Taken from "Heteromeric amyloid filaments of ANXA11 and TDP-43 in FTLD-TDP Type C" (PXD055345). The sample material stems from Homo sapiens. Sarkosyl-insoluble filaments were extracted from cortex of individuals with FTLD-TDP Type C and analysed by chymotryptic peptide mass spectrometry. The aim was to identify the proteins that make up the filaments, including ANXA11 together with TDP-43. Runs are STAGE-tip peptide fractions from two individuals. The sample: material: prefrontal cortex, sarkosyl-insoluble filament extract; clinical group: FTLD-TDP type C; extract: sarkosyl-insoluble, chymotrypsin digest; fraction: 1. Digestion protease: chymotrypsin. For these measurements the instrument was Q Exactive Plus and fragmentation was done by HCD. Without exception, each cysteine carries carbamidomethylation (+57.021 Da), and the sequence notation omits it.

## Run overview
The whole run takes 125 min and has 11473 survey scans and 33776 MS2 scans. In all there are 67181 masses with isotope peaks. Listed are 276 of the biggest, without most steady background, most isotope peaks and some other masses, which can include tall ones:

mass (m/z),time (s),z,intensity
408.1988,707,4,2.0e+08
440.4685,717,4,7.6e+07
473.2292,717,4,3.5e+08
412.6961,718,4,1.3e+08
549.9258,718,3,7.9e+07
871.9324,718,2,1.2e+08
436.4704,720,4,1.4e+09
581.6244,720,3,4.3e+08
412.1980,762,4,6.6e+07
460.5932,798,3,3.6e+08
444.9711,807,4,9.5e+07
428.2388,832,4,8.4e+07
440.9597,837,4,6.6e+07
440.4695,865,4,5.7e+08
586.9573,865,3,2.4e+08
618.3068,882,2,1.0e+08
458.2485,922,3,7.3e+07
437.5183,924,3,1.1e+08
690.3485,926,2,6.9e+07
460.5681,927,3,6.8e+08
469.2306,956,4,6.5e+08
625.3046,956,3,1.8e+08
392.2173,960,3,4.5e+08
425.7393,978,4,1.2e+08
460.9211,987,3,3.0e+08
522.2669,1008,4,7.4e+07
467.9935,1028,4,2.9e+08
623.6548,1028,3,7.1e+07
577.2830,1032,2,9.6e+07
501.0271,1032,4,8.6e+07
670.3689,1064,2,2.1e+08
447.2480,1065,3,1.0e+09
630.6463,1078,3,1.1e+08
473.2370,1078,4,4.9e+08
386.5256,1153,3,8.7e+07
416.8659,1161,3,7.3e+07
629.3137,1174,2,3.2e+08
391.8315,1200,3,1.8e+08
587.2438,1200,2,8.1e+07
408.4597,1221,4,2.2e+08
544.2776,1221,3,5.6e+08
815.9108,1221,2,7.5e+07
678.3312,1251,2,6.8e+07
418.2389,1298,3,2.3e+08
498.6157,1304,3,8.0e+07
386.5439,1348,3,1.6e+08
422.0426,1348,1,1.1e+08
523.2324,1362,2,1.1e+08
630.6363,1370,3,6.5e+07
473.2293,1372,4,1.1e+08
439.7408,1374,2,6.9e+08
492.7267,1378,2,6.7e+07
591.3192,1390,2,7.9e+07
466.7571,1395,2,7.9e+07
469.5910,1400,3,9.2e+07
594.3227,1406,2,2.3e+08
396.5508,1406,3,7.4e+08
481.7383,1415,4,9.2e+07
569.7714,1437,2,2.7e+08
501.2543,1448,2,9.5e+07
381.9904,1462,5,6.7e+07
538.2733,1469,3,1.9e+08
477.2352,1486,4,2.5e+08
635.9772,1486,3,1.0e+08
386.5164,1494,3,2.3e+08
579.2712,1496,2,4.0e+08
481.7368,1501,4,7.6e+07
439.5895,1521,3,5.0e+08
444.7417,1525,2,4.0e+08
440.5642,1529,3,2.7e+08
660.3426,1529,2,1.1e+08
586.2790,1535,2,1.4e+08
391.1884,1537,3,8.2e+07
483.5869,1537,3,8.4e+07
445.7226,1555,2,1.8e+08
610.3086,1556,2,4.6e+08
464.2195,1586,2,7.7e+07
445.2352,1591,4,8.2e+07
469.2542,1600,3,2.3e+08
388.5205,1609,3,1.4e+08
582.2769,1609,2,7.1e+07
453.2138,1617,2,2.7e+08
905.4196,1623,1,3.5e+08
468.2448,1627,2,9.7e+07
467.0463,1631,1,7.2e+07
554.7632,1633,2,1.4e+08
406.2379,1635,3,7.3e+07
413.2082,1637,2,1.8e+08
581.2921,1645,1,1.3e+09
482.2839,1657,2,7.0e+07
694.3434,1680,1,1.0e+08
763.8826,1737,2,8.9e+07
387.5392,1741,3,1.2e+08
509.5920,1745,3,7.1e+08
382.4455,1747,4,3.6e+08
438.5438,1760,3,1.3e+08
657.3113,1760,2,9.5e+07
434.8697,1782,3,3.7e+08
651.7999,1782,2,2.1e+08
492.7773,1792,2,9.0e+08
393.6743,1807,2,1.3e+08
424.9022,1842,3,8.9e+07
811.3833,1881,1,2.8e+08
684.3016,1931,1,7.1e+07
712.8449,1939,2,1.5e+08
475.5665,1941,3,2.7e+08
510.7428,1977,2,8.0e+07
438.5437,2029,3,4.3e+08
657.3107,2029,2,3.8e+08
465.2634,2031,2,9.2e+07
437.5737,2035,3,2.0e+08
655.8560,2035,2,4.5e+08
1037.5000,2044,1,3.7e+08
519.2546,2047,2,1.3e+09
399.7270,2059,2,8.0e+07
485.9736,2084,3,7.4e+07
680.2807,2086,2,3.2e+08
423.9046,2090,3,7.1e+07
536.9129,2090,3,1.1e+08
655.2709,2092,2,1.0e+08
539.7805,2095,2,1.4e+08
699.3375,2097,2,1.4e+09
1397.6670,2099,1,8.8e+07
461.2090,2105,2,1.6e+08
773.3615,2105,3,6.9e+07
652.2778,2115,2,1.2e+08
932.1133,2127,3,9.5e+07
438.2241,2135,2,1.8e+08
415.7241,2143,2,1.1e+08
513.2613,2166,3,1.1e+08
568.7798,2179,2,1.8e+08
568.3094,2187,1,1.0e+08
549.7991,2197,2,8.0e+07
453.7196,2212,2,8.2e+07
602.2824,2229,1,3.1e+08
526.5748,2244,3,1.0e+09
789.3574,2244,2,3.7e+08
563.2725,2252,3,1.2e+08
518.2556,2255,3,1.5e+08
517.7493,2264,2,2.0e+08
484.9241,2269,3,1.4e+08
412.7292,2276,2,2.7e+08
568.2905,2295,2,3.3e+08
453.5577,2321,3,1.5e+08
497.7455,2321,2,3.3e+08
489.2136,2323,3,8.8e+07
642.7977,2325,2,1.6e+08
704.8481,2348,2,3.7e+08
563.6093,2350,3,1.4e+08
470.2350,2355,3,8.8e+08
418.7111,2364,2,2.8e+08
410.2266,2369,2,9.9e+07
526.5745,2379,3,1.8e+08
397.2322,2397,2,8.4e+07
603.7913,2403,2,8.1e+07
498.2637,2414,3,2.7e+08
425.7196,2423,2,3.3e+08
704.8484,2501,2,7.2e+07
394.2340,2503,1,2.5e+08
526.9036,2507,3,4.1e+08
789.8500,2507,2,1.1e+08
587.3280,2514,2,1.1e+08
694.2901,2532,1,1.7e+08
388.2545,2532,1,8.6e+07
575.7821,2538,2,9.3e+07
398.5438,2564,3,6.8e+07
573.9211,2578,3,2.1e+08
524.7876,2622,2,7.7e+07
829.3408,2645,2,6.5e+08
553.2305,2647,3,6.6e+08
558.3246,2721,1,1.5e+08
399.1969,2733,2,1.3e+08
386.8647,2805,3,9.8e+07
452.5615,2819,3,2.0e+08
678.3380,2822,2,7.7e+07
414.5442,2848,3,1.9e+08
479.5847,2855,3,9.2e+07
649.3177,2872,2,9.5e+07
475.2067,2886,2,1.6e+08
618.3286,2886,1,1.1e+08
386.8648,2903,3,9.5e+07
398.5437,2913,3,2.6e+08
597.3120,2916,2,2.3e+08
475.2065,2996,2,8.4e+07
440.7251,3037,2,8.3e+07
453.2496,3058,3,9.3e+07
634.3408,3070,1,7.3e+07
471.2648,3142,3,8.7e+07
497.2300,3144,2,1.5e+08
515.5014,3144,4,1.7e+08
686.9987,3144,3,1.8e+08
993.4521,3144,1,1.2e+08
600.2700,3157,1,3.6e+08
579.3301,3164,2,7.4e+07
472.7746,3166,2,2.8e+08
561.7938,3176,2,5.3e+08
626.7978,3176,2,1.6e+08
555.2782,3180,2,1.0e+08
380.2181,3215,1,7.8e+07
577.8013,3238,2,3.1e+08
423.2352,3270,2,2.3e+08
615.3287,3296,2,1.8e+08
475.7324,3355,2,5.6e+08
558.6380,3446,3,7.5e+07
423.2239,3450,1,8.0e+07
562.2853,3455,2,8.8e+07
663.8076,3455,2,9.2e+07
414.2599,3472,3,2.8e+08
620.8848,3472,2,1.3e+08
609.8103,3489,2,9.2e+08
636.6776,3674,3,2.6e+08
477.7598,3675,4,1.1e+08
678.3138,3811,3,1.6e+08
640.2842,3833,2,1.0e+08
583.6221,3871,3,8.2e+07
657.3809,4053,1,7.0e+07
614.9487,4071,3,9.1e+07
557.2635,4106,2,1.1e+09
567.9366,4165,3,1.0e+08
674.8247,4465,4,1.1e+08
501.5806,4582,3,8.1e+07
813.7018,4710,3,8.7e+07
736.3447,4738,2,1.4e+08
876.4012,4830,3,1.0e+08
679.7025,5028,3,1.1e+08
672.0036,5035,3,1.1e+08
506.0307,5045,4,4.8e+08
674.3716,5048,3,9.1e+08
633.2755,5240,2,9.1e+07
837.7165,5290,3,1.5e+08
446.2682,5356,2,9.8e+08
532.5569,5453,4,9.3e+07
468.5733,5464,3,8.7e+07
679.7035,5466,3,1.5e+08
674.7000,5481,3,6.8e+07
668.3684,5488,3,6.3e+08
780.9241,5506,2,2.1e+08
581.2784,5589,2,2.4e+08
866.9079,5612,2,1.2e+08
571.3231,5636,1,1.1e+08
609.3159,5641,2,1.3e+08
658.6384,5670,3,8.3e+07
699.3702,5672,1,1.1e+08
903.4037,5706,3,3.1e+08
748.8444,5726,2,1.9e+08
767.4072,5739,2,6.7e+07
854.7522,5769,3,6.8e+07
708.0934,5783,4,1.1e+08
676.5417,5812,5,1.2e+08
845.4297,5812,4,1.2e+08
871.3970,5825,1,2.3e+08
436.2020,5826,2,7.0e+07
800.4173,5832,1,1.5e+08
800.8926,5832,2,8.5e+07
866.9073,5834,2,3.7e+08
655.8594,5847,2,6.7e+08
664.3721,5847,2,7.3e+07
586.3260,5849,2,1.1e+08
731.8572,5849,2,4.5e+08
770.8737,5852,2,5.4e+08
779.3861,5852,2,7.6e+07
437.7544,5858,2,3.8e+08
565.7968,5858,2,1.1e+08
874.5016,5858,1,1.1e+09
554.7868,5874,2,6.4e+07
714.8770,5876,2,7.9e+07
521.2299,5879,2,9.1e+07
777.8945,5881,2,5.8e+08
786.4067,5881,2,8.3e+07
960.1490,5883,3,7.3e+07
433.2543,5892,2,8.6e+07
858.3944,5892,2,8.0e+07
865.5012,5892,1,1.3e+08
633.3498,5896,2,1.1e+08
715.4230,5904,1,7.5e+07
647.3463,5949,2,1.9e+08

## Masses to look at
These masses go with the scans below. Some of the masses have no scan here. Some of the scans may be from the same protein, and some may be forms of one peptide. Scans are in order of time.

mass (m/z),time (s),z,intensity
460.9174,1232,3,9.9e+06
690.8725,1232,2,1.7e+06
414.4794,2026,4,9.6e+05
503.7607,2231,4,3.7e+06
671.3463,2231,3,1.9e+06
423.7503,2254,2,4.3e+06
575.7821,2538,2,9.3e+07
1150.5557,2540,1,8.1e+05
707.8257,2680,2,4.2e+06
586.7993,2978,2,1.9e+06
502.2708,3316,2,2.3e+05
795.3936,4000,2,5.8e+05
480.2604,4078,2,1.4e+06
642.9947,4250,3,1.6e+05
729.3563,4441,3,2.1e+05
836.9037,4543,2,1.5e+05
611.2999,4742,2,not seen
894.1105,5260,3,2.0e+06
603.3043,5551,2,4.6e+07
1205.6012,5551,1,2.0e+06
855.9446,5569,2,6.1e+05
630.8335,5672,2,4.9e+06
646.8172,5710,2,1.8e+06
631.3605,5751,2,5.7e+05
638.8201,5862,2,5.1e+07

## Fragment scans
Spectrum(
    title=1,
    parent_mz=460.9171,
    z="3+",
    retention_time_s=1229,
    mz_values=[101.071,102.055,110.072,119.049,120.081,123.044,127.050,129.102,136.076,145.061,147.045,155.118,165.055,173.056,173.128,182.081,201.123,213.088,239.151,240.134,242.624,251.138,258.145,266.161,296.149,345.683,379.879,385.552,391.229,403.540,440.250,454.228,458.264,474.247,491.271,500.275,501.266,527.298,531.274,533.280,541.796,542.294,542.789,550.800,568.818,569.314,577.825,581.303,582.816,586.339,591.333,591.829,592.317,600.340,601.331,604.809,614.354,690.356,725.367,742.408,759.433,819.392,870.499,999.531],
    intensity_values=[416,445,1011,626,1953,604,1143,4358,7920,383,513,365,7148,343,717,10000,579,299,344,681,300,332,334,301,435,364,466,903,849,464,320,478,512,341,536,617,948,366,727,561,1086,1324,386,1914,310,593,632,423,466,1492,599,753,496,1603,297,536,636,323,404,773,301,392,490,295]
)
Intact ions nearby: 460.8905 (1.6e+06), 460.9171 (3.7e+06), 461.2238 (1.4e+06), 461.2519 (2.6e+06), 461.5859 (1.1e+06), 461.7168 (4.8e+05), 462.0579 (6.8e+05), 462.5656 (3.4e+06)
Peak identities: 182.081 = y1 +Y | 129.102 = b2^2 +KK | 501.266 = b4 +ED | 251.138 = b4^2 | 614.354 = b5 +I | 742.408 = b6 +Q | 870.499 = b7 +K | 999.531 = b8 +E | 500.275 = b8^2 | 550.800 = b9^2 +T | 600.340 = b10^2 +V | 242.624 = b4-NH3^2 | 491.271 = b8-H2O^2 | 541.796 = b9-H2O^2 | 542.294 = b9-NH3^2 | 591.333 = b10-H2O^2 | 591.829 = b10-NH3^2 | 173.128 = internal TV-CO | 201.123 = internal TV | 240.134 = internal KE-H2O | 258.145 = internal KE | 458.264 = internal KETV | 101.071 = immonium Q | 102.055 = immonium E | 136.076 = immonium Y
Best match: KKEDIQKETVY (0.99)

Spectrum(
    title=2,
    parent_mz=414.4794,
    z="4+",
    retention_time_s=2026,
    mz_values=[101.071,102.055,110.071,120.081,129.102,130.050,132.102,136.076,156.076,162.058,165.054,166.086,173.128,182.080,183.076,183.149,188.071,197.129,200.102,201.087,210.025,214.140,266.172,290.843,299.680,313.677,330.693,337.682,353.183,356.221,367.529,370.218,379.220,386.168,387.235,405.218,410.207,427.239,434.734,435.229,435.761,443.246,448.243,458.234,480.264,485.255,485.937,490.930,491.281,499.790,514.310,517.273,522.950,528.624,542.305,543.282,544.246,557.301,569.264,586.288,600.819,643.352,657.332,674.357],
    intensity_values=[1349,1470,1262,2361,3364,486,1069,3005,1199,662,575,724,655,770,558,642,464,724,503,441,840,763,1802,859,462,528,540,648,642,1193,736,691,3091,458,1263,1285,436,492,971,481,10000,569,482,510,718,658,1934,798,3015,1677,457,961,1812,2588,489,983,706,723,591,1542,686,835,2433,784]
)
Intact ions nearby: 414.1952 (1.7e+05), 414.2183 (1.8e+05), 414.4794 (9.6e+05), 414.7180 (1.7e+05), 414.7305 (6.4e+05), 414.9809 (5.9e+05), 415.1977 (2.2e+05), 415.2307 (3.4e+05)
Peak identities: 132.102 = y1 +L | 266.172 = y4^2 +SRR | 330.693 = y5^2 +E | 387.235 = y6^2 +L | 435.761 = y7^2 +P | 290.843 = y7^3 | 499.790 = y8^2 +Q | 557.301 = y9^2 +D | 600.819 = y10^2 +S | 485.937 = y12^3 +RV | 528.624 = y13^3 +Q | 200.102 = b2 +AQ | 542.305 = b5 +RVS | 657.332 = b6 +D | 214.140 = y3-NH3^2 | 514.310 = y4-NH3 | 643.352 = y5-NH3 | 491.281 = y8-NH3^2 | 183.076 = b2-NH3 | 458.234 = internal RVSD | 101.071 = immonium Q | 102.055 = immonium E
Best match: AQRVSDQPLESRRL (0.99)

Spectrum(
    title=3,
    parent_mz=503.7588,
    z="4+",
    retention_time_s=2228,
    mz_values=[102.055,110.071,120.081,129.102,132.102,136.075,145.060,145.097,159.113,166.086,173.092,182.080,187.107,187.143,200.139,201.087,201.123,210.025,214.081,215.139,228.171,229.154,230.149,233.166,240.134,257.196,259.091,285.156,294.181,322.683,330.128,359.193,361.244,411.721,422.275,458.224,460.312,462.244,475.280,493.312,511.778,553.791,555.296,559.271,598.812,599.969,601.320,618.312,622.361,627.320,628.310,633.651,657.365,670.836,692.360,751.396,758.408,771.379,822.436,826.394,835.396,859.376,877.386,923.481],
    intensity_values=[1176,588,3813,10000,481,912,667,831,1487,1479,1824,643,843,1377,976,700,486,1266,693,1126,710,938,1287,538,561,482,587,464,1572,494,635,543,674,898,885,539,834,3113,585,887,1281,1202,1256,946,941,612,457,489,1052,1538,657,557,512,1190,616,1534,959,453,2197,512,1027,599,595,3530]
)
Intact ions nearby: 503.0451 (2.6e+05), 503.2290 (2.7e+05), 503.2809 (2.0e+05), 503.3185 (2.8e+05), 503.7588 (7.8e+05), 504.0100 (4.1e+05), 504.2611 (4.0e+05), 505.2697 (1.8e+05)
Peak identities: 166.086 = y1 +F | 294.181 = y2 +K | 422.275 = y3 +K | 493.312 = y4 +A | 622.361 = y5 +E | 751.396 = y6 +E | 822.436 = y7 +A | 411.721 = y7^2 | 923.481 = y8 +T | 462.244 = y8^2 | 511.778 = y9^2 +V | 555.296 = y10^2 +S | 598.812 = y11^2 +S | 627.320 = y12^2 +G | 670.836 = y13^2 +S | 835.396 = y16^2 +EEA | 599.969 = y17^3 +K | 633.651 = y18^3 +T | 215.139 = b2 +IT | 601.320 = b5 +KEE | 618.312 = y12-H2O^2 | 826.394 = y16-H2O^2 | 187.143 = a2 | 145.060 = internal SG | 145.097 = internal TA-CO | 159.113 = internal SV-CO | 173.092 = internal TA | 187.107 = internal SV | 200.139 = internal AK | 201.087 = internal EA | 201.123 = internal VT | 230.149 = internal TK | 257.196 = internal KK | 259.091 = internal EE | 330.128 = internal EEA | 359.193 = internal TKE | 458.224 = internal KEEA | 102.055 = immonium E | 120.081 = immonium F
Best match: ITKEEASGSSVTAEEAKKF (0.99)

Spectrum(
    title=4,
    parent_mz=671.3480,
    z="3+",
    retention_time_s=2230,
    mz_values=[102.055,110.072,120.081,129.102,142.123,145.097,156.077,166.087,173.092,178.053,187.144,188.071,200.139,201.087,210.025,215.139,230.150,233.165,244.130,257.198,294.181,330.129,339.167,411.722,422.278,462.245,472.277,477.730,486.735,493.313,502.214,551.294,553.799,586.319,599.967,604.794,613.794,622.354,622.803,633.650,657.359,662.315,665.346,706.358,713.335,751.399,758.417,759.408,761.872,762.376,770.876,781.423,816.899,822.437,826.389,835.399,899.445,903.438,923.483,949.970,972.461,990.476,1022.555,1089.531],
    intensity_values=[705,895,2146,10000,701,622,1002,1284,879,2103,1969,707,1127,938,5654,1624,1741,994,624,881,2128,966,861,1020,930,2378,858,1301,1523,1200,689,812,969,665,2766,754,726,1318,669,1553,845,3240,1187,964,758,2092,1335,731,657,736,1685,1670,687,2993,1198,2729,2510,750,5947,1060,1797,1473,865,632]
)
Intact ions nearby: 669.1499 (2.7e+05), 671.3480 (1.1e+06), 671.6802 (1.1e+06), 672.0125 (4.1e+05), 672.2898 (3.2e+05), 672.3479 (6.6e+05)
The same neutral mass as scan 3, at another charge and at about the same time. Recurring here: scan 3's y6, y7, y7^2, y8, y8^2, y16^2, y17^3 and y18^3.
Peak identities: 166.087 = y1 +F | 294.181 = y2 +K | 422.278 = y3 +K | 493.313 = y4 +A | 622.354 = y5 +E | 751.399 = y6 +E | 822.437 = y7 +A | 411.722 = y7^2 | 923.483 = y8 +T | 462.245 = y8^2 | 1022.555 = y9 +V | 706.358 = y14^2 | 770.876 = y15^2 +E | 835.399 = y16^2 +E | 899.445 = y17^2 +K | 599.967 = y17^3 | 949.970 = y18^2 +T | 633.650 = y18^3 | 215.139 = b2 +IT | 472.277 = b4 +KE | 903.438 = b9 | 990.476 = b10 +S | 1089.531 = b11 +V | 761.872 = y15-H2O^2 | 826.389 = y16-H2O^2 | 972.461 = b10-H2O | 486.735 = b10-H2O^2 | 622.803 = b13-NH3^2 | 187.144 = a2 | 665.346 = p-H2O^3 | 145.097 = internal TA-CO | 173.092 = internal TA | 200.139 = internal AK | 201.087 = internal EA | 230.150 = internal TK | 257.198 = internal KK | 330.129 = internal EEA | 102.055 = immonium E | 120.081 = immonium F | 762.376 = y15-H2O^2 13C
Best match: ITKEEASGSSVTAEEAKKF (0.90)

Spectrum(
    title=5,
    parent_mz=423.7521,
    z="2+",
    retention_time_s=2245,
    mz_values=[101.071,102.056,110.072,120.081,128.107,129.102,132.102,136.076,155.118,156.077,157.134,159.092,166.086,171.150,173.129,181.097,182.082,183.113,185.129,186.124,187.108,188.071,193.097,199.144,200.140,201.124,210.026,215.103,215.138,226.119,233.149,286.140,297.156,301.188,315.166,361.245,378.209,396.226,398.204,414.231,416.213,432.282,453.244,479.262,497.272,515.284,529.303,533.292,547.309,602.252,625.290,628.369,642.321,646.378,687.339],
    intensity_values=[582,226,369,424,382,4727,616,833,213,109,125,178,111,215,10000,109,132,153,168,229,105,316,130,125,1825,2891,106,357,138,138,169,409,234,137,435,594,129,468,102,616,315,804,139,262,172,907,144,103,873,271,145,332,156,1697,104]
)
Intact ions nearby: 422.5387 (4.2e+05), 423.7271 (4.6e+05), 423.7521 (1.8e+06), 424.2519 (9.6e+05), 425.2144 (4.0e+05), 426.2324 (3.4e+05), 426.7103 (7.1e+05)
Peak identities: 132.102 = y1 +L | 233.149 = y2 +T | 361.245 = y3 +K | 432.282 = y4 +A | 547.309 = y5 +D | 646.378 = y6 +V | 201.124 = b2 +TV | 215.138 = y2-H2O | 529.303 = y5-H2O | 628.369 = y6-H2O | 183.113 = b2-H2O | 173.129 = a2 | 171.150 = internal VV-CO | 187.108 = internal VD-CO | 199.144 = internal VV | 200.140 = internal AK | 215.103 = internal VD | 286.140 = internal VDA | 301.188 = internal AKT | 315.166 = internal DAK | 416.213 = internal DAKT
Best match: TVVDAKTL (0.90)

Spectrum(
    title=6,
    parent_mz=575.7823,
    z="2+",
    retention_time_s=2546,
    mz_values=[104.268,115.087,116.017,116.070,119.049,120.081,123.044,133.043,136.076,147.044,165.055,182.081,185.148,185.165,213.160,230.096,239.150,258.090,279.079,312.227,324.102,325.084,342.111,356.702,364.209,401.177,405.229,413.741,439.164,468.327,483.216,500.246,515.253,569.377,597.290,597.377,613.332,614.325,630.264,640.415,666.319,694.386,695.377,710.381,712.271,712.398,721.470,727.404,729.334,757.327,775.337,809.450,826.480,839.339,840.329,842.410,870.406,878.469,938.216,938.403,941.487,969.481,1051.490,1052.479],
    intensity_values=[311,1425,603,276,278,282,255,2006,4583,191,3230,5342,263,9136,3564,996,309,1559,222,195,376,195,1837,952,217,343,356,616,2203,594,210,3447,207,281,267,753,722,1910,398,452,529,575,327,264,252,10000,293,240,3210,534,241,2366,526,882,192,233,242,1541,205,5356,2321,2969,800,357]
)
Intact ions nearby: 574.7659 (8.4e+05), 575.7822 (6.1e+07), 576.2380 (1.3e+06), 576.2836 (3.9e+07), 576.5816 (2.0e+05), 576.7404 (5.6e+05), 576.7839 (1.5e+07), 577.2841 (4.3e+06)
Peak identities: 182.081 = y1 +Y | 342.111 = y2 +C | 439.164 = y3 +P | 839.339 = y6 +RED | 938.403 = y7 +V | 1051.490 = y8 +I | 213.160 = b2 +VI | 312.227 = b3 +V | 468.327 = b4 +R | 597.377 = b5 +E | 712.398 = b6 +D | 356.702 = b6^2 | 809.450 = b7 +P | 405.229 = b7^2 | 969.481 = b8 +C | 324.102 = y2-H2O | 694.386 = b6-H2O | 695.377 = b6-NH3 | 185.165 = a2 | 569.377 = a5 | 941.487 = a8 | 230.096 = internal PC-CO | 258.090 = internal PC | 401.177 = internal RED | 500.246 = internal VRED | 133.043 = immonium C(cam) | 136.076 = immonium Y
Best match: VIVREDPCY (0.99)

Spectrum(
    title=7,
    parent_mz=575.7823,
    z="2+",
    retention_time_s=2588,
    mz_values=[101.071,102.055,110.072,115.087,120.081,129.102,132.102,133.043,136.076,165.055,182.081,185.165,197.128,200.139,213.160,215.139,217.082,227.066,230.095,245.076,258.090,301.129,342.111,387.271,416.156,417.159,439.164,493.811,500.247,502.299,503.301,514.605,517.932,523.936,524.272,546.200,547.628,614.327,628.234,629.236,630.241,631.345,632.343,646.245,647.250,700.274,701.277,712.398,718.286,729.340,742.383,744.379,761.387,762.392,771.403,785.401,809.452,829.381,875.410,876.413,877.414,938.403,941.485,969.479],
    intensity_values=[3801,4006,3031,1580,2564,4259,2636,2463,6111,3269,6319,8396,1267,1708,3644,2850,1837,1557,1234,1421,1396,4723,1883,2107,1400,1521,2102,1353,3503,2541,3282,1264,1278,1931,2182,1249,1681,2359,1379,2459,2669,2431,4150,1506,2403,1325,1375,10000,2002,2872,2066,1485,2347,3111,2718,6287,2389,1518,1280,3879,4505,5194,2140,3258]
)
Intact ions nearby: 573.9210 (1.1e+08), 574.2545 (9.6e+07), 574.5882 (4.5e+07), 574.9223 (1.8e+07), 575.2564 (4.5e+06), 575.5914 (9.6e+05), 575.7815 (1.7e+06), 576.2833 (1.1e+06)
The same precursor as scan 6. Shared peaks include that scan's b2, b6, b7, b8, y1, y2, y3 and y7.
Peak identities: 182.081 = y1 +Y | 342.111 = y2 +C | 439.164 = y3 +P | 938.403 = y7 | 213.160 = b2 +VI | 712.398 = b6 | 809.452 = b7 +P | 969.479 = b8 +C | 185.165 = a2 | 941.485 = a8 | 500.247 = internal VRED | 102.055 = immonium E | 133.043 = immonium C(cam) | 136.076 = immonium Y
Best match: VIVREDPCY (0.99)

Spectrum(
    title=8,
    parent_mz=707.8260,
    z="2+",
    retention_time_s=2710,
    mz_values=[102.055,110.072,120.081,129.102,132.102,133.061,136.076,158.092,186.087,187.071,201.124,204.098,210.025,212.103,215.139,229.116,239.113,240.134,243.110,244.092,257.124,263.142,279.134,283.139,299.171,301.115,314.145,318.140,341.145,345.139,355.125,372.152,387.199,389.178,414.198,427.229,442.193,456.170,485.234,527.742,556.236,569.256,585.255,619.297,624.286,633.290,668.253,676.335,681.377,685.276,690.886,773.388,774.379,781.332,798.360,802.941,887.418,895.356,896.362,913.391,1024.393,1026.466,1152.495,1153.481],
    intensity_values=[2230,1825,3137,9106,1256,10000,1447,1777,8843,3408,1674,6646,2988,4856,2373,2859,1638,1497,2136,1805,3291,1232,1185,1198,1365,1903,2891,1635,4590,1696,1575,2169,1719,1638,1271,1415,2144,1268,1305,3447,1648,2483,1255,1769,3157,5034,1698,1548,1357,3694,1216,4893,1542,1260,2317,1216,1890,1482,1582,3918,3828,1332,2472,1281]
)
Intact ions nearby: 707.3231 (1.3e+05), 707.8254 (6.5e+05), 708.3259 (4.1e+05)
Peak identities: 133.061 = y1 +N | 204.098 = y2 +A | 318.140 = y3 +N | 389.178 = y4 +A | 229.116 = b2 +LD | 569.256 = b5 +PNE | 913.391 = b8 +TNE | 1026.466 = b9 +I | 186.087 = y2-H2O | 187.071 = y2-NH3 | 301.115 = y3-NH3 | 372.152 = y4-NH3 | 485.234 = y5-NH3 | 896.362 = b8-NH3 | 201.124 = a2 | 257.124 = internal ANA | 299.171 = internal IAN | 341.145 = internal PNE | 345.139 = internal NET | 442.193 = internal PNET | 456.170 = internal DPNE | 556.236 = internal PNETN | 685.276 = internal PNETNE | 102.055 = immonium E
Best match: LDPNETNEIANAN (0.99)

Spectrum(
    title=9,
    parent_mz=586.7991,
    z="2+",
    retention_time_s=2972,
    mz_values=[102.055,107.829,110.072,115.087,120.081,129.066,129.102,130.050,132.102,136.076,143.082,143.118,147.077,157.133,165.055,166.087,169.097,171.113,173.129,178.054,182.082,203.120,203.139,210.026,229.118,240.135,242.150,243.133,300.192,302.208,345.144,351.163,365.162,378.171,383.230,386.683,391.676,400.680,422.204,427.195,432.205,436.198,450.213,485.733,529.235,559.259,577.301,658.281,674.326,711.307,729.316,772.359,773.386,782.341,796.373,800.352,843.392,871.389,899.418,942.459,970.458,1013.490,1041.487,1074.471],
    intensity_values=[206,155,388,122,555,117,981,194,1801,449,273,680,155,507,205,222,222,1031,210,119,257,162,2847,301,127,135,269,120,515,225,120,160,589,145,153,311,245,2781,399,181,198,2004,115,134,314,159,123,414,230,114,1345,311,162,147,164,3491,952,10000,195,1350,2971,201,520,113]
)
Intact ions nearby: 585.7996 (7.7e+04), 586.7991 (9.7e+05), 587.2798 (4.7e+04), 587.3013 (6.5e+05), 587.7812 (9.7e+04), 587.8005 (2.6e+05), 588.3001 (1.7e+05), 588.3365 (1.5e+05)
Peak identities: 132.102 = y1 +L | 203.139 = y2 +A | 302.208 = y3 +V | 143.082 = b2 +AA | 529.235 = b5 +RDD | 658.281 = b6 +E | 729.316 = b7 +A | 365.162 = b7^2 | 800.352 = b8 +A | 400.680 = b8^2 | 871.389 = b9 +A | 436.198 = b9^2 | 970.458 = b10 +V | 485.733 = b10^2 | 1041.487 = b11 +A | 1013.490 = y10-NH3 | 711.307 = b7-H2O | 782.341 = b8-H2O | 391.676 = b8-H2O^2 | 427.195 = b9-H2O^2 | 115.087 = a2 | 772.359 = a8 | 843.392 = a9 | 942.459 = a10 | 143.118 = internal AV-CO | 171.113 = internal AV | 242.150 = internal AAV | 102.055 = immonium E
Best match: AARDDEAAAVAL (0.99)

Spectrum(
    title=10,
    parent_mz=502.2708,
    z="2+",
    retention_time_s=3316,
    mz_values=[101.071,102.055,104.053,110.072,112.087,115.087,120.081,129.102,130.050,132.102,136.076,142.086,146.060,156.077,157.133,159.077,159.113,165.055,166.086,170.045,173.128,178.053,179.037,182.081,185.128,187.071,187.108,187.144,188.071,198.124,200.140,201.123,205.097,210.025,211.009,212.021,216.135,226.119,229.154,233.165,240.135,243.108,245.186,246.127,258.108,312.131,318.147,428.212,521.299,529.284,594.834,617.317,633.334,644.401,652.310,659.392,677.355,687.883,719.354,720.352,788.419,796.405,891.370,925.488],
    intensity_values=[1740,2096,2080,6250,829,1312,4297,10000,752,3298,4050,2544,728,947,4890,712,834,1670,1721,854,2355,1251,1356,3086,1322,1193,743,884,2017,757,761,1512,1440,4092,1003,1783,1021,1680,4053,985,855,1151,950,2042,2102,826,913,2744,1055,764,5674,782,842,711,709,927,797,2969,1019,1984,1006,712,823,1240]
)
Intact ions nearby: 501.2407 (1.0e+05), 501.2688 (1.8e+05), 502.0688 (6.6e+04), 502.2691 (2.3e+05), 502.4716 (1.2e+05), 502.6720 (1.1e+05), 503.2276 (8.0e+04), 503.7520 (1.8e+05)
Peak identities: none made
Best match: none found

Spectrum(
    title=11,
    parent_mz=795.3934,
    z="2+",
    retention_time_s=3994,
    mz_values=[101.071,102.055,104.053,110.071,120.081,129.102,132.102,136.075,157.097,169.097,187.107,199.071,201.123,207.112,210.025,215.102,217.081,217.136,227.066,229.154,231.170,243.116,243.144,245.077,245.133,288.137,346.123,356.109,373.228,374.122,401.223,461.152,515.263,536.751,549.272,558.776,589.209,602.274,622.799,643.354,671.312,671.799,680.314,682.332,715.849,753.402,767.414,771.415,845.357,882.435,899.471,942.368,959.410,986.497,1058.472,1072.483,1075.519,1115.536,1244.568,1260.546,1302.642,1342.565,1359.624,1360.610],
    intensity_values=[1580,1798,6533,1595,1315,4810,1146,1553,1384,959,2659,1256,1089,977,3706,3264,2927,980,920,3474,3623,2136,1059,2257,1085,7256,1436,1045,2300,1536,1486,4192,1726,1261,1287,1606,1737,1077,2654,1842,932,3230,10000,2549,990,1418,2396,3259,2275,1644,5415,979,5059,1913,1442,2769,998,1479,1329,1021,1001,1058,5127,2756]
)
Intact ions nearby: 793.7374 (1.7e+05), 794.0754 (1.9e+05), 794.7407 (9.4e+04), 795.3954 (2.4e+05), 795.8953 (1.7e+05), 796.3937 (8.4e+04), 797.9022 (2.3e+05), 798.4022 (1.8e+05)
Peak identities: 132.102 = y1 +L | 231.170 = y2 +V | 1075.519 = y9 | 1302.642 = y11 +LN | 157.097 = b2 +VG | 288.137 = b3 +M | 401.223 = b4 +L | 515.263 = b5 +N | 643.354 = b6 +K | 771.415 = b7 +Q | 899.471 = b8 +Q | 986.497 = b9 +S | 1115.536 = b10 +E | 622.799 = b11^2 +E | 1359.624 = b12 +D | 680.314 = b12^2 | 753.402 = b7-H2O | 882.435 = b8-NH3 | 549.272 = b10-H2O^2 | 671.312 = b12-H2O^2 | 671.799 = b12-NH3^2 | 129.102 = a2 | 373.228 = a4 | 187.107 = internal DV-CO | 199.071 = internal SE-H2O | 215.102 = internal DV | 217.081 = internal SE | 217.136 = internal ML-CO | 227.066 = internal ED-H2O | 243.144 = internal NK | 245.077 = internal ED | 245.133 = internal ML | 346.123 = internal SEE | 461.152 = internal SEED | 101.071 = immonium Q | 102.055 = immonium E | 104.053 = immonium M
Best match: VGMLNKQQSEEDVL (0.99)

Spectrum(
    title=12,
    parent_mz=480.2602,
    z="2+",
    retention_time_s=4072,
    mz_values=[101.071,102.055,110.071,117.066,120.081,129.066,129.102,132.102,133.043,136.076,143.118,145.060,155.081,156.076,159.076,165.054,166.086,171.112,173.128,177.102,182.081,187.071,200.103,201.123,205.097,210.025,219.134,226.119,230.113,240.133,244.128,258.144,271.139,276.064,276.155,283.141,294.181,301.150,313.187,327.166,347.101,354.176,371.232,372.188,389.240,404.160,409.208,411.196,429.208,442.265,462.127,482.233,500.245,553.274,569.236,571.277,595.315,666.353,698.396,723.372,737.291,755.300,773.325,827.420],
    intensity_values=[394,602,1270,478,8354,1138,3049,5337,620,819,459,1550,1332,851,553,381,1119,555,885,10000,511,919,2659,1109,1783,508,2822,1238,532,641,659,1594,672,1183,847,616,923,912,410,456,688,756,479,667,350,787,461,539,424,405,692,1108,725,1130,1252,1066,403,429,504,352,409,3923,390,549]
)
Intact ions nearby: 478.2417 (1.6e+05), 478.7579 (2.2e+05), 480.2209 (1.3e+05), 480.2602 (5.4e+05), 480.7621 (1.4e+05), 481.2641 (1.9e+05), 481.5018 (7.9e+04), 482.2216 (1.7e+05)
Peak identities: 132.102 = y1 +L | 219.134 = y2 +S | 276.155 = y3 +G | 389.240 = y4 +L | 129.066 = b2 +AG | 200.103 = b3 +A | 271.139 = b4 +A | 372.188 = b5 +T | 429.208 = b6 +G | 500.245 = b7 +A | 571.277 = b8 +A | 201.123 = y2-H2O | 258.144 = y3-H2O | 371.232 = y4-H2O | 442.265 = y5-H2O | 354.176 = b5-H2O | 411.196 = b6-H2O | 482.233 = b7-H2O | 553.274 = b8-H2O | 666.353 = b9-H2O | 723.372 = b10-H2O | 101.071 = a2 | 226.119 = internal AAT-H2O | 230.113 = internal ATG | 244.128 = internal AAT | 301.150 = internal GAAT | 313.187 = internal GAAL
Best match: AGAATGAALGSL (0.99)

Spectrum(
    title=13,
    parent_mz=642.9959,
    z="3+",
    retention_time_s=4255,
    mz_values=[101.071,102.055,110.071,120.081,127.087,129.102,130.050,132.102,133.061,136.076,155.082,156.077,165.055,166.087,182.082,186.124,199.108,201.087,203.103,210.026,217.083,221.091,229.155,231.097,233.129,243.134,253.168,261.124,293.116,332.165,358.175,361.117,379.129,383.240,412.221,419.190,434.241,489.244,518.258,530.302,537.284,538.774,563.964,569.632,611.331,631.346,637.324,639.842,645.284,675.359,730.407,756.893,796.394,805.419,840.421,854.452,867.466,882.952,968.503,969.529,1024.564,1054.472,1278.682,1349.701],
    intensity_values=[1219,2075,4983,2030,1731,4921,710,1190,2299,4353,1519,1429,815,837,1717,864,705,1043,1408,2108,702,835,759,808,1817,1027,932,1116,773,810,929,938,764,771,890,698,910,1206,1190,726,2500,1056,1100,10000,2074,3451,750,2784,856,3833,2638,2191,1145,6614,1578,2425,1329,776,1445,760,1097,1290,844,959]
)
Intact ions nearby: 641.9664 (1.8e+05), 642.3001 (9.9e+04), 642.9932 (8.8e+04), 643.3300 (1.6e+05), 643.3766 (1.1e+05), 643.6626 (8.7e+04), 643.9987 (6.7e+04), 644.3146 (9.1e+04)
Peak identities: 419.190 = y3 +RED | 518.258 = y4 +V | 631.346 = y5 +I | 730.407 = y6 +V | 867.466 = y7 +H | 434.241 = y7^2 | 968.503 = y8 +T | 611.331 = y11^2 +PGV | 1278.682 = y12 +G | 639.842 = y12^2 | 1349.701 = y13 +A | 675.359 = y13^2 | 756.893 = y14^2 +Y | 805.419 = y15^2 +P | 537.284 = y15^3 | 569.632 = y16^3 +P | 221.091 = b2 +YG | 637.324 = p-NH3^3 | 358.175 = internal PPY | 102.055 = immonium E | 110.071 = immonium H | 136.076 = immonium Y
Best match: YGPPYAGPGVTHVIVRED (0.99)

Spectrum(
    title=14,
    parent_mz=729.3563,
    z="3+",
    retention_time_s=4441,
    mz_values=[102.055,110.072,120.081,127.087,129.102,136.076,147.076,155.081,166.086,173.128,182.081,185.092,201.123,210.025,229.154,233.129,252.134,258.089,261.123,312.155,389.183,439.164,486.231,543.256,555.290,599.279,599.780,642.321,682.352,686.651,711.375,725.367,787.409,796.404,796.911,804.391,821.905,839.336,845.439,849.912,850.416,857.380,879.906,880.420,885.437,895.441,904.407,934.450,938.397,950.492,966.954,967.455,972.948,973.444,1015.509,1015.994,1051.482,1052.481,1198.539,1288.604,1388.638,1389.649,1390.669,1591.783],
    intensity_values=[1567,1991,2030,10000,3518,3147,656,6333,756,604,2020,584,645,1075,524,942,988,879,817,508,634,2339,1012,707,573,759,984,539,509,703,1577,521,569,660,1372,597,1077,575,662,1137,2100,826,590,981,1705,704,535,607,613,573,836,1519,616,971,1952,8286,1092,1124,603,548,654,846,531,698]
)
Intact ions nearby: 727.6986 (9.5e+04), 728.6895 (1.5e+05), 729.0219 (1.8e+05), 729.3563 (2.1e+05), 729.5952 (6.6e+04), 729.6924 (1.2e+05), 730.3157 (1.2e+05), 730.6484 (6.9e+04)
Peak identities: 182.081 = y1 +Y | 439.164 = y3 +PC | 839.336 = y6 +RED | 938.397 = y7 +V | 1051.482 = y8 +I | 1388.638 = y11 +THV | 849.912 = y15^2 | 885.437 = y16^2 +A | 966.954 = y17^2 +Y | 1015.509 = y18^2 +P | 155.081 = b2 +GP | 252.134 = b3 +P | 486.231 = b5 +YA | 543.256 = b6 +G | 796.404 = b9 +PGV | 127.087 = a2 | 173.128 = internal VT-CO | 201.123 = internal VT | 233.129 = internal PY-CO | 258.089 = internal PC | 261.123 = internal PY | 389.183 = internal PYAG | 102.055 = immonium E | 110.072 = immonium H | 136.076 = immonium Y | 850.416 = y15^2 13C | 967.455 = y17^2 13C | 1052.481 = y8 13C | 1389.649 = y11 13C
Best match: GPPYAGPGVTHVIVREDPCY with an M+2 precursor (0.99)

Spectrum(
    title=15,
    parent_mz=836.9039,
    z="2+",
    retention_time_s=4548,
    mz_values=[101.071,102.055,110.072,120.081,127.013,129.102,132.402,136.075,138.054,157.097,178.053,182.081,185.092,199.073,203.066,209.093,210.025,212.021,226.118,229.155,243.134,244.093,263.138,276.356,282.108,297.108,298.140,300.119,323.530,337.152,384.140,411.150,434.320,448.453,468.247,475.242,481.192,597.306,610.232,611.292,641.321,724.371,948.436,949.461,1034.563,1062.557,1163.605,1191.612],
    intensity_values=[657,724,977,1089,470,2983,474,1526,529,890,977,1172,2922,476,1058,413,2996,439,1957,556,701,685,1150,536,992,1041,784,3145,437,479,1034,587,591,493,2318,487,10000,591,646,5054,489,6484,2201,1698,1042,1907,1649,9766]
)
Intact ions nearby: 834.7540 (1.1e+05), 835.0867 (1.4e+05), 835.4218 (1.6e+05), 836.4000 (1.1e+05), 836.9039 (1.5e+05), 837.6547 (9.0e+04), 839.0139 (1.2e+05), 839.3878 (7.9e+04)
Peak identities: 182.081 = y1 +Y | 297.108 = y2 +D | 384.140 = y3 +S | 481.192 = y4 +P | 610.232 = y5 +E | 948.436 = y8 +PQL | 611.292 = b5 | 724.371 = b6 +I | 475.242 = b8^2 +PQ | 1062.557 = b9 +L | 1191.612 = b10 +E | 157.097 = internal PS-CO | 185.092 = internal PS | 203.066 = internal SD | 226.118 = internal PQ | 243.134 = internal LE | 282.108 = internal PSD-H2O | 300.119 = internal PSD | 468.247 = internal PQLE | 101.071 = immonium Q | 102.055 = immonium E | 136.075 = immonium Y
Best match: RQNPDIPQLEPSDY with an M+1 precursor (0.99)

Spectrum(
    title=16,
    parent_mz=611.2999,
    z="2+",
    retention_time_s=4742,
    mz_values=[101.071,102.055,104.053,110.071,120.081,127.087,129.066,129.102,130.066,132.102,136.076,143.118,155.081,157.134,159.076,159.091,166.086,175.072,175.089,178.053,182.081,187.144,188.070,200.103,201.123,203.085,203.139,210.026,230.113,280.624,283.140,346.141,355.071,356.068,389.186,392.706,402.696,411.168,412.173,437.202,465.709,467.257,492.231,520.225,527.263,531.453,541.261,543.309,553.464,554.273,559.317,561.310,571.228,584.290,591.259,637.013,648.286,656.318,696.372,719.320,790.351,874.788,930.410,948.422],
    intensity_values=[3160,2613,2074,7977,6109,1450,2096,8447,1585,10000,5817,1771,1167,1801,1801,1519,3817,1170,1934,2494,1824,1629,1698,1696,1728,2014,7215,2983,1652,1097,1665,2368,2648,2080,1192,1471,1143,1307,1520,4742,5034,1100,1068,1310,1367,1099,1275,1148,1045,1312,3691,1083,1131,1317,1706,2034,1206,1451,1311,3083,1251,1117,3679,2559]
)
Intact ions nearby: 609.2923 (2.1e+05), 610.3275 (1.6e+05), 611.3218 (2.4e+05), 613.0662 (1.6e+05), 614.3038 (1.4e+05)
Peak identities: 132.102 = y1 +L | 203.139 = y2 +A | 203.085 = b2 +AM | 520.225 = b5 +GM(+15.99)L | 591.259 = b6 +A | 648.286 = b7 +G | 719.320 = b8 +A | 790.351 = b9 +A | 948.422 = b11 +TG | 527.263 = b6-CH4SO | 930.410 = b11-H2O | 175.089 = a2 | 492.231 = a5 | 200.103 = internal AGA | 230.113 = internal ATG | 389.186 = internal GM(+15.99)LA | 104.053 = immonium M
Best match: AMGM(+15.99)LAGAATGAAL (0.90); else AM(+15.99)GMLAGAATGAAL (0.05)
The peaks do not settle the modification site.

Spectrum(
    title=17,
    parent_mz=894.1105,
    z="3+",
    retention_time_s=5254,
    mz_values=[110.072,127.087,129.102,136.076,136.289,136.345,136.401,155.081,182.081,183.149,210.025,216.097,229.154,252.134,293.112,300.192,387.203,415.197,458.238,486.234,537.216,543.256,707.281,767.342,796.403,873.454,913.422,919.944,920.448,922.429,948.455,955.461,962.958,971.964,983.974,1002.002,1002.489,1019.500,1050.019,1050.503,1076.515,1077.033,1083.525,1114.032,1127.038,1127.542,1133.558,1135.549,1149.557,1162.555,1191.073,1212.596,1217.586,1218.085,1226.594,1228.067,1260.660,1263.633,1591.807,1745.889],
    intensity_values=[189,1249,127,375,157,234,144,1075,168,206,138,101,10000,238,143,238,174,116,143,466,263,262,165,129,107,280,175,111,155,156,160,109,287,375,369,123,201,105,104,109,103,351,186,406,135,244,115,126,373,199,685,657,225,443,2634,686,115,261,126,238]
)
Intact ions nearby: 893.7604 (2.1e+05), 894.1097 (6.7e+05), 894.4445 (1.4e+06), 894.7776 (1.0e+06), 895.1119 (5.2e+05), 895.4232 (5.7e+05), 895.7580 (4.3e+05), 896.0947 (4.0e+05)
Peak identities: 229.154 = y2 +PL | 300.192 = y3 +A | 1263.633 = y24^2 | 155.081 = b2 +GP | 252.134 = b3 +P | 415.197 = b4 +Y | 486.234 = b5 +A | 543.256 = b6 +G | 796.403 = b9 +PGV | 1133.558 = b12 +THV | 1745.889 = b17 | 873.454 = b17^2 | 1002.002 = b19^2 +PC | 1083.525 = b20^2 +Y | 1127.038 = b21^2 +S | 1162.555 = b22^2 +A | 1191.073 = b23^2 +G | 1226.594 = b24^2 +A | 1217.586 = b24-H2O^2 | 1218.085 = b24-NH3^2 | 127.087 = a2 | 387.203 = a4 | 458.238 = a5 | 216.097 = internal SAG | 110.072 = immonium H | 136.076 = immonium Y | 1127.542 = b21^2 13C
Best match: GPPYAGPGVTHVIVREDPCYSAGAPL (0.99)

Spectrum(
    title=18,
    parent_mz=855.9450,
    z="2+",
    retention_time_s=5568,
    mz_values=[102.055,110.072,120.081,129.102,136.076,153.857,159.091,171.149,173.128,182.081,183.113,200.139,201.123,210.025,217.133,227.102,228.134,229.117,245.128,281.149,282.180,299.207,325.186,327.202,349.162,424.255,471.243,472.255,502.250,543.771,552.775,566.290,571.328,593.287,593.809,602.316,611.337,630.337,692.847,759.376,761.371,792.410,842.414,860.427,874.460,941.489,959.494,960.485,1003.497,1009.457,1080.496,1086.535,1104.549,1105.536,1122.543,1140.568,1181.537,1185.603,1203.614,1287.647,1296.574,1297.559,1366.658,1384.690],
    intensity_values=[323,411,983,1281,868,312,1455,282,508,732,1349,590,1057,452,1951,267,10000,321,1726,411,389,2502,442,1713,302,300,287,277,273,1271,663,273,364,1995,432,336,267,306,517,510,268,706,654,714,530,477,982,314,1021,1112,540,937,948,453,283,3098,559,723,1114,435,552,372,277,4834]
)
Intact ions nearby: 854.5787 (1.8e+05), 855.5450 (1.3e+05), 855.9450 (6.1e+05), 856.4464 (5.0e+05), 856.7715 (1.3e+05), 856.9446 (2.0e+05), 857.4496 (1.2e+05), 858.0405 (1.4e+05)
Peak identities: 182.081 = y1 +Y | 281.149 = y2 +V | 792.410 = y7 | 1140.568 = y11 | 1384.690 = y13 +PF | 692.847 = y13^2 | 228.134 = b3 +AGV | 327.202 = b4 +V | 424.255 = b5 +P | 571.328 = b6 +F | 200.139 = a3 | 299.207 = a4 | 173.128 = internal TV-CO | 183.113 = internal TV-H2O | 201.123 = internal TV | 217.133 = internal PF-CO | 245.128 = internal PF | 282.180 = internal PAL | 349.162 = internal PGGH | 611.337 = internal PALETV | 102.055 = immonium E | 110.072 = immonium H | 120.081 = immonium F | 136.076 = immonium Y
Best match: AGVVPFPGGHPALETVY (0.90)

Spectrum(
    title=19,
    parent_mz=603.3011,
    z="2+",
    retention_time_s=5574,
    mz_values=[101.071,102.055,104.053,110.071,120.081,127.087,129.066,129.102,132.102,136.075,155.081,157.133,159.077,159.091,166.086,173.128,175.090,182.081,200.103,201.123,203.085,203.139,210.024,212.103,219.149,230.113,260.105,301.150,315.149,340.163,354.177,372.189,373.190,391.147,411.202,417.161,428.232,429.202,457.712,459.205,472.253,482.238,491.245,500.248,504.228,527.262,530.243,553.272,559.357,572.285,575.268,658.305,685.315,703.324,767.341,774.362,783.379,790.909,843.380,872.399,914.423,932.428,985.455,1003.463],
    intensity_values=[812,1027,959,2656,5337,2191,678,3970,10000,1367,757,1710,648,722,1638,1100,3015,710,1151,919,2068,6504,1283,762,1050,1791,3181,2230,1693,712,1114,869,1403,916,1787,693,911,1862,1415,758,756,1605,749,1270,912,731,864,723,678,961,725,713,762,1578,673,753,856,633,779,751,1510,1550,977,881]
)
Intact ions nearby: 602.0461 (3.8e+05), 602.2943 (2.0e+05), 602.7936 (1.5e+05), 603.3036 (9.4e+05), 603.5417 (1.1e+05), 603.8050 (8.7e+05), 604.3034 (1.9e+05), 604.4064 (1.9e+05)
Against scan 16, this peptide measures about 16.00 Da lighter. Shared peaks include that scan's b2, y1 and y2. Moved by the same mass: that scan's b5 to 504.228, b6 to 575.268, b8 to 703.324, b9 to 774.362, b11 to 932.428.
Peak identities: 132.102 = y1 +L | 203.139 = y2 +A | 203.085 = b2 +AM | 260.105 = b3 +G | 391.147 = b4 +M | 504.228 = b5 +L | 575.268 = b6 +A | 703.324 = b8 +GA | 774.362 = b9 +A | 932.428 = b11 +TG | 1003.463 = b12 +A | 685.315 = b8-H2O | 914.423 = b11-H2O | 985.455 = b12-H2O | 175.090 = a2 | 200.103 = internal AGA | 212.103 = internal ATG-H2O | 230.113 = internal ATG | 301.150 = internal GAAT | 373.190 = internal GMLA | 104.053 = immonium M
Best match: AMGMLAGAATGAAL (0.90)

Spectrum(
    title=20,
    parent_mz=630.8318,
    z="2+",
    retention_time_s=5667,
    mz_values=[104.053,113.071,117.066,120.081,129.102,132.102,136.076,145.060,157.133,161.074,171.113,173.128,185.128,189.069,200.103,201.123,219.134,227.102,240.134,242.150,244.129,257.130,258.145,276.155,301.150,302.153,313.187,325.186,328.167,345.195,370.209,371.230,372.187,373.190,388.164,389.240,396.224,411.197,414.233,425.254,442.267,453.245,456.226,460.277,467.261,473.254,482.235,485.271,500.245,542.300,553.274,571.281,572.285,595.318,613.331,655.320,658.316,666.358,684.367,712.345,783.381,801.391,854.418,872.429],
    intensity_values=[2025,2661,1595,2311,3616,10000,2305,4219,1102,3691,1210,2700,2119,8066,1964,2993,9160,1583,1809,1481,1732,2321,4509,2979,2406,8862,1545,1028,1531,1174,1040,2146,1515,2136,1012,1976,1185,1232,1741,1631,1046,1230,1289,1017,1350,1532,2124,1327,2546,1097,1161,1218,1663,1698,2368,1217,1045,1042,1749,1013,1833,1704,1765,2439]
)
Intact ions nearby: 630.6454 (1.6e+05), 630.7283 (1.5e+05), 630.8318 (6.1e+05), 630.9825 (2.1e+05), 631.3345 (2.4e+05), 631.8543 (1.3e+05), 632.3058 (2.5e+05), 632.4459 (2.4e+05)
Compared with scan 12, this peptide measures about 301.14 Da heavier. Shared peaks include scan 12's y1, y2, y3 and y4. Shifted by that mass: that scan's b4 to 572.285 (b7 here), b7 to 801.391 (b10 here), b8 to 872.429 (b11 here).
Peak identities: 132.102 = y1 +L | 219.134 = y2 +S | 276.155 = y3 +G | 389.240 = y4 +L | 460.277 = y5 +A | 189.069 = b2 +GM | 302.153 = b3 +L | 373.190 = b4 +A | 572.285 = b7 +GAA | 801.391 = b10 +TGA | 872.429 = b11 +A | 201.123 = y2-H2O | 258.145 = y3-H2O | 371.230 = y4-H2O | 442.267 = y5-H2O | 655.320 = b8-H2O | 712.345 = b9-H2O | 783.381 = b10-H2O | 854.418 = b11-H2O | 161.074 = a2 | 345.195 = a4 | 117.066 = internal GS-CO | 145.060 = internal GS | 157.133 = internal LA-CO | 171.113 = internal LG | 185.128 = internal LA | 200.103 = internal AGA | 242.150 = internal LAG | 244.129 = internal AAT | 301.150 = internal GAAT | 313.187 = internal LAGA | 104.053 = immonium M
Best match: GMLAGAATGAALGSL (0.99)

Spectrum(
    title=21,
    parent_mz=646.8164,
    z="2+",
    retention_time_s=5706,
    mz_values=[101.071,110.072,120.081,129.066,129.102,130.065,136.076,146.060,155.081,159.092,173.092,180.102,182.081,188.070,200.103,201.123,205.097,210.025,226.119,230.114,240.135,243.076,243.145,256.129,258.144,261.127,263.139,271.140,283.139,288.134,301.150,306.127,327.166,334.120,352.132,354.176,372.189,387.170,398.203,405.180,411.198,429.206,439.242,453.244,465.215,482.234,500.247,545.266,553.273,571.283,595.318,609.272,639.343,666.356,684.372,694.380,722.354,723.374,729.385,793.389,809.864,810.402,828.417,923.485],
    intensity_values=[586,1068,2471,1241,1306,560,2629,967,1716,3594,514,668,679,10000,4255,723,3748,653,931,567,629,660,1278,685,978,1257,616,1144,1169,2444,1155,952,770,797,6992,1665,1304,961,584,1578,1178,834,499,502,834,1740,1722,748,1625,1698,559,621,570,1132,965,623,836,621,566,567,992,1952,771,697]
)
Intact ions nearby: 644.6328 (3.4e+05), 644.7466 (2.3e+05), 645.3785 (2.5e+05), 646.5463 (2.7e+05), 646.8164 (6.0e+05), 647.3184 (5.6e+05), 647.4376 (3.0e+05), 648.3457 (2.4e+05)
Relative to scan 12, the neutral mass is about 333.11 Da heavier. The peaks in common include scan 12's b2, b3, b4, b5, b6, b7 and b8. Shifted by that mass: scan 12's y1 to 465.215 (y3 here), y3 to 609.272 (y5 here), y4 to 722.354 (y6 here).
Peak identities: 205.097 = y1 +W | 352.132 = y2 +M(+15.99) | 465.215 = y3 +L | 609.272 = y5 +GS | 722.354 = y6 +L | 793.389 = y7 +A | 129.066 = b2 +AG | 200.103 = b3 +A | 271.140 = b4 +A | 372.189 = b5 +T | 429.206 = b6 +G | 500.247 = b7 +A | 571.283 = b8 +A | 684.372 = b9 +L | 828.417 = b11 +GS | 288.134 = y2-CH4SO | 334.120 = y2-H2O | 354.176 = b5-H2O | 411.198 = b6-H2O | 482.234 = b7-H2O | 553.273 = b8-H2O | 666.356 = b9-H2O | 723.374 = b10-H2O | 810.402 = b11-H2O | 923.485 = b12-H2O | 101.071 = a2 | 243.145 = a4 | 155.081 = internal AT-H2O | 173.092 = internal AT | 201.123 = internal SL | 230.114 = internal ATG | 240.135 = internal LGS-H2O | 258.144 = internal LGS | 261.127 = internal LM(+15.99) | 301.150 = internal GAAT | 405.180 = internal GSLM(+15.99) | 159.092 = immonium W
Best match: AGAATGAALGSLM(+15.99)W (0.99)

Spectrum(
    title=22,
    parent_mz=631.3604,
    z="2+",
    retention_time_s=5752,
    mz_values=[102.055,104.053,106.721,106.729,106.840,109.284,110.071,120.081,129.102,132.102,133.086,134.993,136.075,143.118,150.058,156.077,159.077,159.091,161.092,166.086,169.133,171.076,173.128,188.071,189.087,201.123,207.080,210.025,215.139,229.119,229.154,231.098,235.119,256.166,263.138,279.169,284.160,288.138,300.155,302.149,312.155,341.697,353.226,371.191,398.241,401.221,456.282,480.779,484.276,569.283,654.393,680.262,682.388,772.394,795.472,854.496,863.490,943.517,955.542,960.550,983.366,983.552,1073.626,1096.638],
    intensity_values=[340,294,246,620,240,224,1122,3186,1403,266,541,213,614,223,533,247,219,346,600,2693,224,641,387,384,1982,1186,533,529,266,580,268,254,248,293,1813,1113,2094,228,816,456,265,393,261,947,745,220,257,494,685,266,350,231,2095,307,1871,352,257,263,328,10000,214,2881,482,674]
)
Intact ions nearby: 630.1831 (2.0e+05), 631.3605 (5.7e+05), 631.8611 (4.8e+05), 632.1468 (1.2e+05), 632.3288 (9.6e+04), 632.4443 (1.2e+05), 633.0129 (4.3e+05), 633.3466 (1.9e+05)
Peak identities: 166.086 = y1 +F | 279.169 = y2 +L | 863.490 = y7 | 960.550 = y8 +P | 480.779 = y8^2 | 1073.626 = y9 +I | 189.087 = b2 +TS | 654.393 = b6 | 983.552 = b9 +SLE | 1096.638 = b10 +L | 943.517 = y8-NH3 | 171.076 = b2-H2O | 284.160 = b3-H2O | 161.092 = a2 | 173.128 = internal SI-CO | 201.123 = internal SI | 353.226 = internal PVR | 682.388 = internal PVRSLE | 102.055 = immonium E | 120.081 = immonium F
Best match: TSIPVRSLELF (0.99)

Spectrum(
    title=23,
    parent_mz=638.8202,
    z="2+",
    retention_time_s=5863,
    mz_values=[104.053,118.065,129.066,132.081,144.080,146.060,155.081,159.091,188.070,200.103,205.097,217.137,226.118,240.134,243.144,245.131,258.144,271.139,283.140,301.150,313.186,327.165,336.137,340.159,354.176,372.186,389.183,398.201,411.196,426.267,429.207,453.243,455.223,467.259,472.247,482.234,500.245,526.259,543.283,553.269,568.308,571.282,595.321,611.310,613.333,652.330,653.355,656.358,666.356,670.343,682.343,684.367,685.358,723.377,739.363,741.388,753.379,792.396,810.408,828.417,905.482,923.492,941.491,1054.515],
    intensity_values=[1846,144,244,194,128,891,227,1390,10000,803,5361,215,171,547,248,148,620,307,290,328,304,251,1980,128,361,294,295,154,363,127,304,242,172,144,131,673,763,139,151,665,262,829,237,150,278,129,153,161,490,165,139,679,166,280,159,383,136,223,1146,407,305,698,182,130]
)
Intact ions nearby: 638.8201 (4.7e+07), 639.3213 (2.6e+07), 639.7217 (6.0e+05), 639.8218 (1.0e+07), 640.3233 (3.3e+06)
Against scan 21, the neutral mass is about 15.99 Da lighter. Shared peaks include scan 21's b4, b5, b6, b7, b8, b9, b11 and y1. Shifted by that mass: that scan's y2 to 336.137.
Peak identities: 205.097 = y1 +W | 336.137 = y2 +M | 129.066 = b2 +AG | 200.103 = b3 +A | 271.139 = b4 +A | 372.186 = b5 +T | 429.207 = b6 +G | 500.245 = b7 +A | 571.282 = b8 +A | 684.367 = b9 +L | 741.388 = b10 +G | 828.417 = b11 +S | 354.176 = b5-H2O | 411.196 = b6-H2O | 482.234 = b7-H2O | 553.269 = b8-H2O | 666.356 = b9-H2O | 723.377 = b10-H2O | 810.408 = b11-H2O | 923.492 = b12-H2O | 243.144 = a4 | 472.247 = a7 | 543.283 = a8 | 217.137 = internal LM-CO | 240.134 = internal LGS-H2O | 245.131 = internal LM | 258.144 = internal LGS | 301.150 = internal GAAT | 313.186 = internal GAAL | 389.183 = internal GSLM | 104.053 = immonium M | 159.091 = immonium W
Best match: AGAATGAALGSLMW (0.99)

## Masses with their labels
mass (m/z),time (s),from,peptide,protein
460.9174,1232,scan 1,KKEDIQKETVY,XRCC5
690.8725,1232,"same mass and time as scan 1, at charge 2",KKEDIQKETVY,XRCC5
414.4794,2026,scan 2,AQRVSDQPLESRRL,EHHADH
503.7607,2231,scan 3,ITKEEASGSSVTAEEAKKF,XRCC5
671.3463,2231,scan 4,ITKEEASGSSVTAEEAKKF,XRCC5
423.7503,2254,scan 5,TVVDAKTL,XRCC5
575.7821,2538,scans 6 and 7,VIVREDPCY,PLEKHB1
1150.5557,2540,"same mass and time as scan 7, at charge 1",VIVREDPCY,PLEKHB1
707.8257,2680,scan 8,LDPNETNEIANAN,RPL19
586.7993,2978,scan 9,AARDDEAAAVAL,XRCC5
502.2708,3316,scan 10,unknown,-
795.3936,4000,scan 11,VGMLNKQQSEEDVL,CELF5
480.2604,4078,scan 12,AGAATGAALGSL,PLEKHB1
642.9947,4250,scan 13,YGPPYAGPGVTHVIVRED,PLEKHB1
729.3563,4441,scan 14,GPPYAGPGVTHVIVREDPCY with an M+2 precursor,PLEKHB1
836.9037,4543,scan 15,RQNPDIPQLEPSDY with an M+1 precursor,EHHADH
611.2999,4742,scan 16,AMGM(+15.99)LAGAATGAAL (site uncertain),PLEKHB1
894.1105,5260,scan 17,GPPYAGPGVTHVIVREDPCYSAGAPL,PLEKHB1
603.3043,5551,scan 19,AMGMLAGAATGAAL,PLEKHB1
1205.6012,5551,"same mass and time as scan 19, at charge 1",AMGMLAGAATGAAL,PLEKHB1
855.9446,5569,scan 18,AGVVPFPGGHPALETVY,CELF5
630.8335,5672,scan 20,GMLAGAATGAALGSL,PLEKHB1
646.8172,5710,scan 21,AGAATGAALGSLM(+15.99)W,PLEKHB1
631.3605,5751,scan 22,TSIPVRSLELF,RASGRF2
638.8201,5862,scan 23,AGAATGAALGSLMW,PLEKHB1

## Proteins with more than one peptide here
- Scans 1, 3, 4, 5 and 9: 4 peptides of X-ray repair cross-complementing protein 5 (XRCC5, P13010). These scans cover residues 277-295, 366-377 and 686-704 of its 732 residues.
- Scans 2 and 15: 2 peptides of Peroxisomal bifunctional enzyme (EHHADH, Q08426). These scans cover residues 185-198 and 684-697 of its 723 residues.
- Scans 6, 7, 12, 13, 14, 16, 17, 19, 20, 21 and 23: 8 peptides of Pleckstrin homology domain-containing family B member 1 (PLEKHB1, Q9UF11). These scans cover residues 193-238 of its 243 residues.
- Scans 11 and 18: 2 peptides of CUGBP Elav-like family member 5 (CELF5, Q8N6W0). These scans cover residues 138-151 and 322-338 of its 485 residues.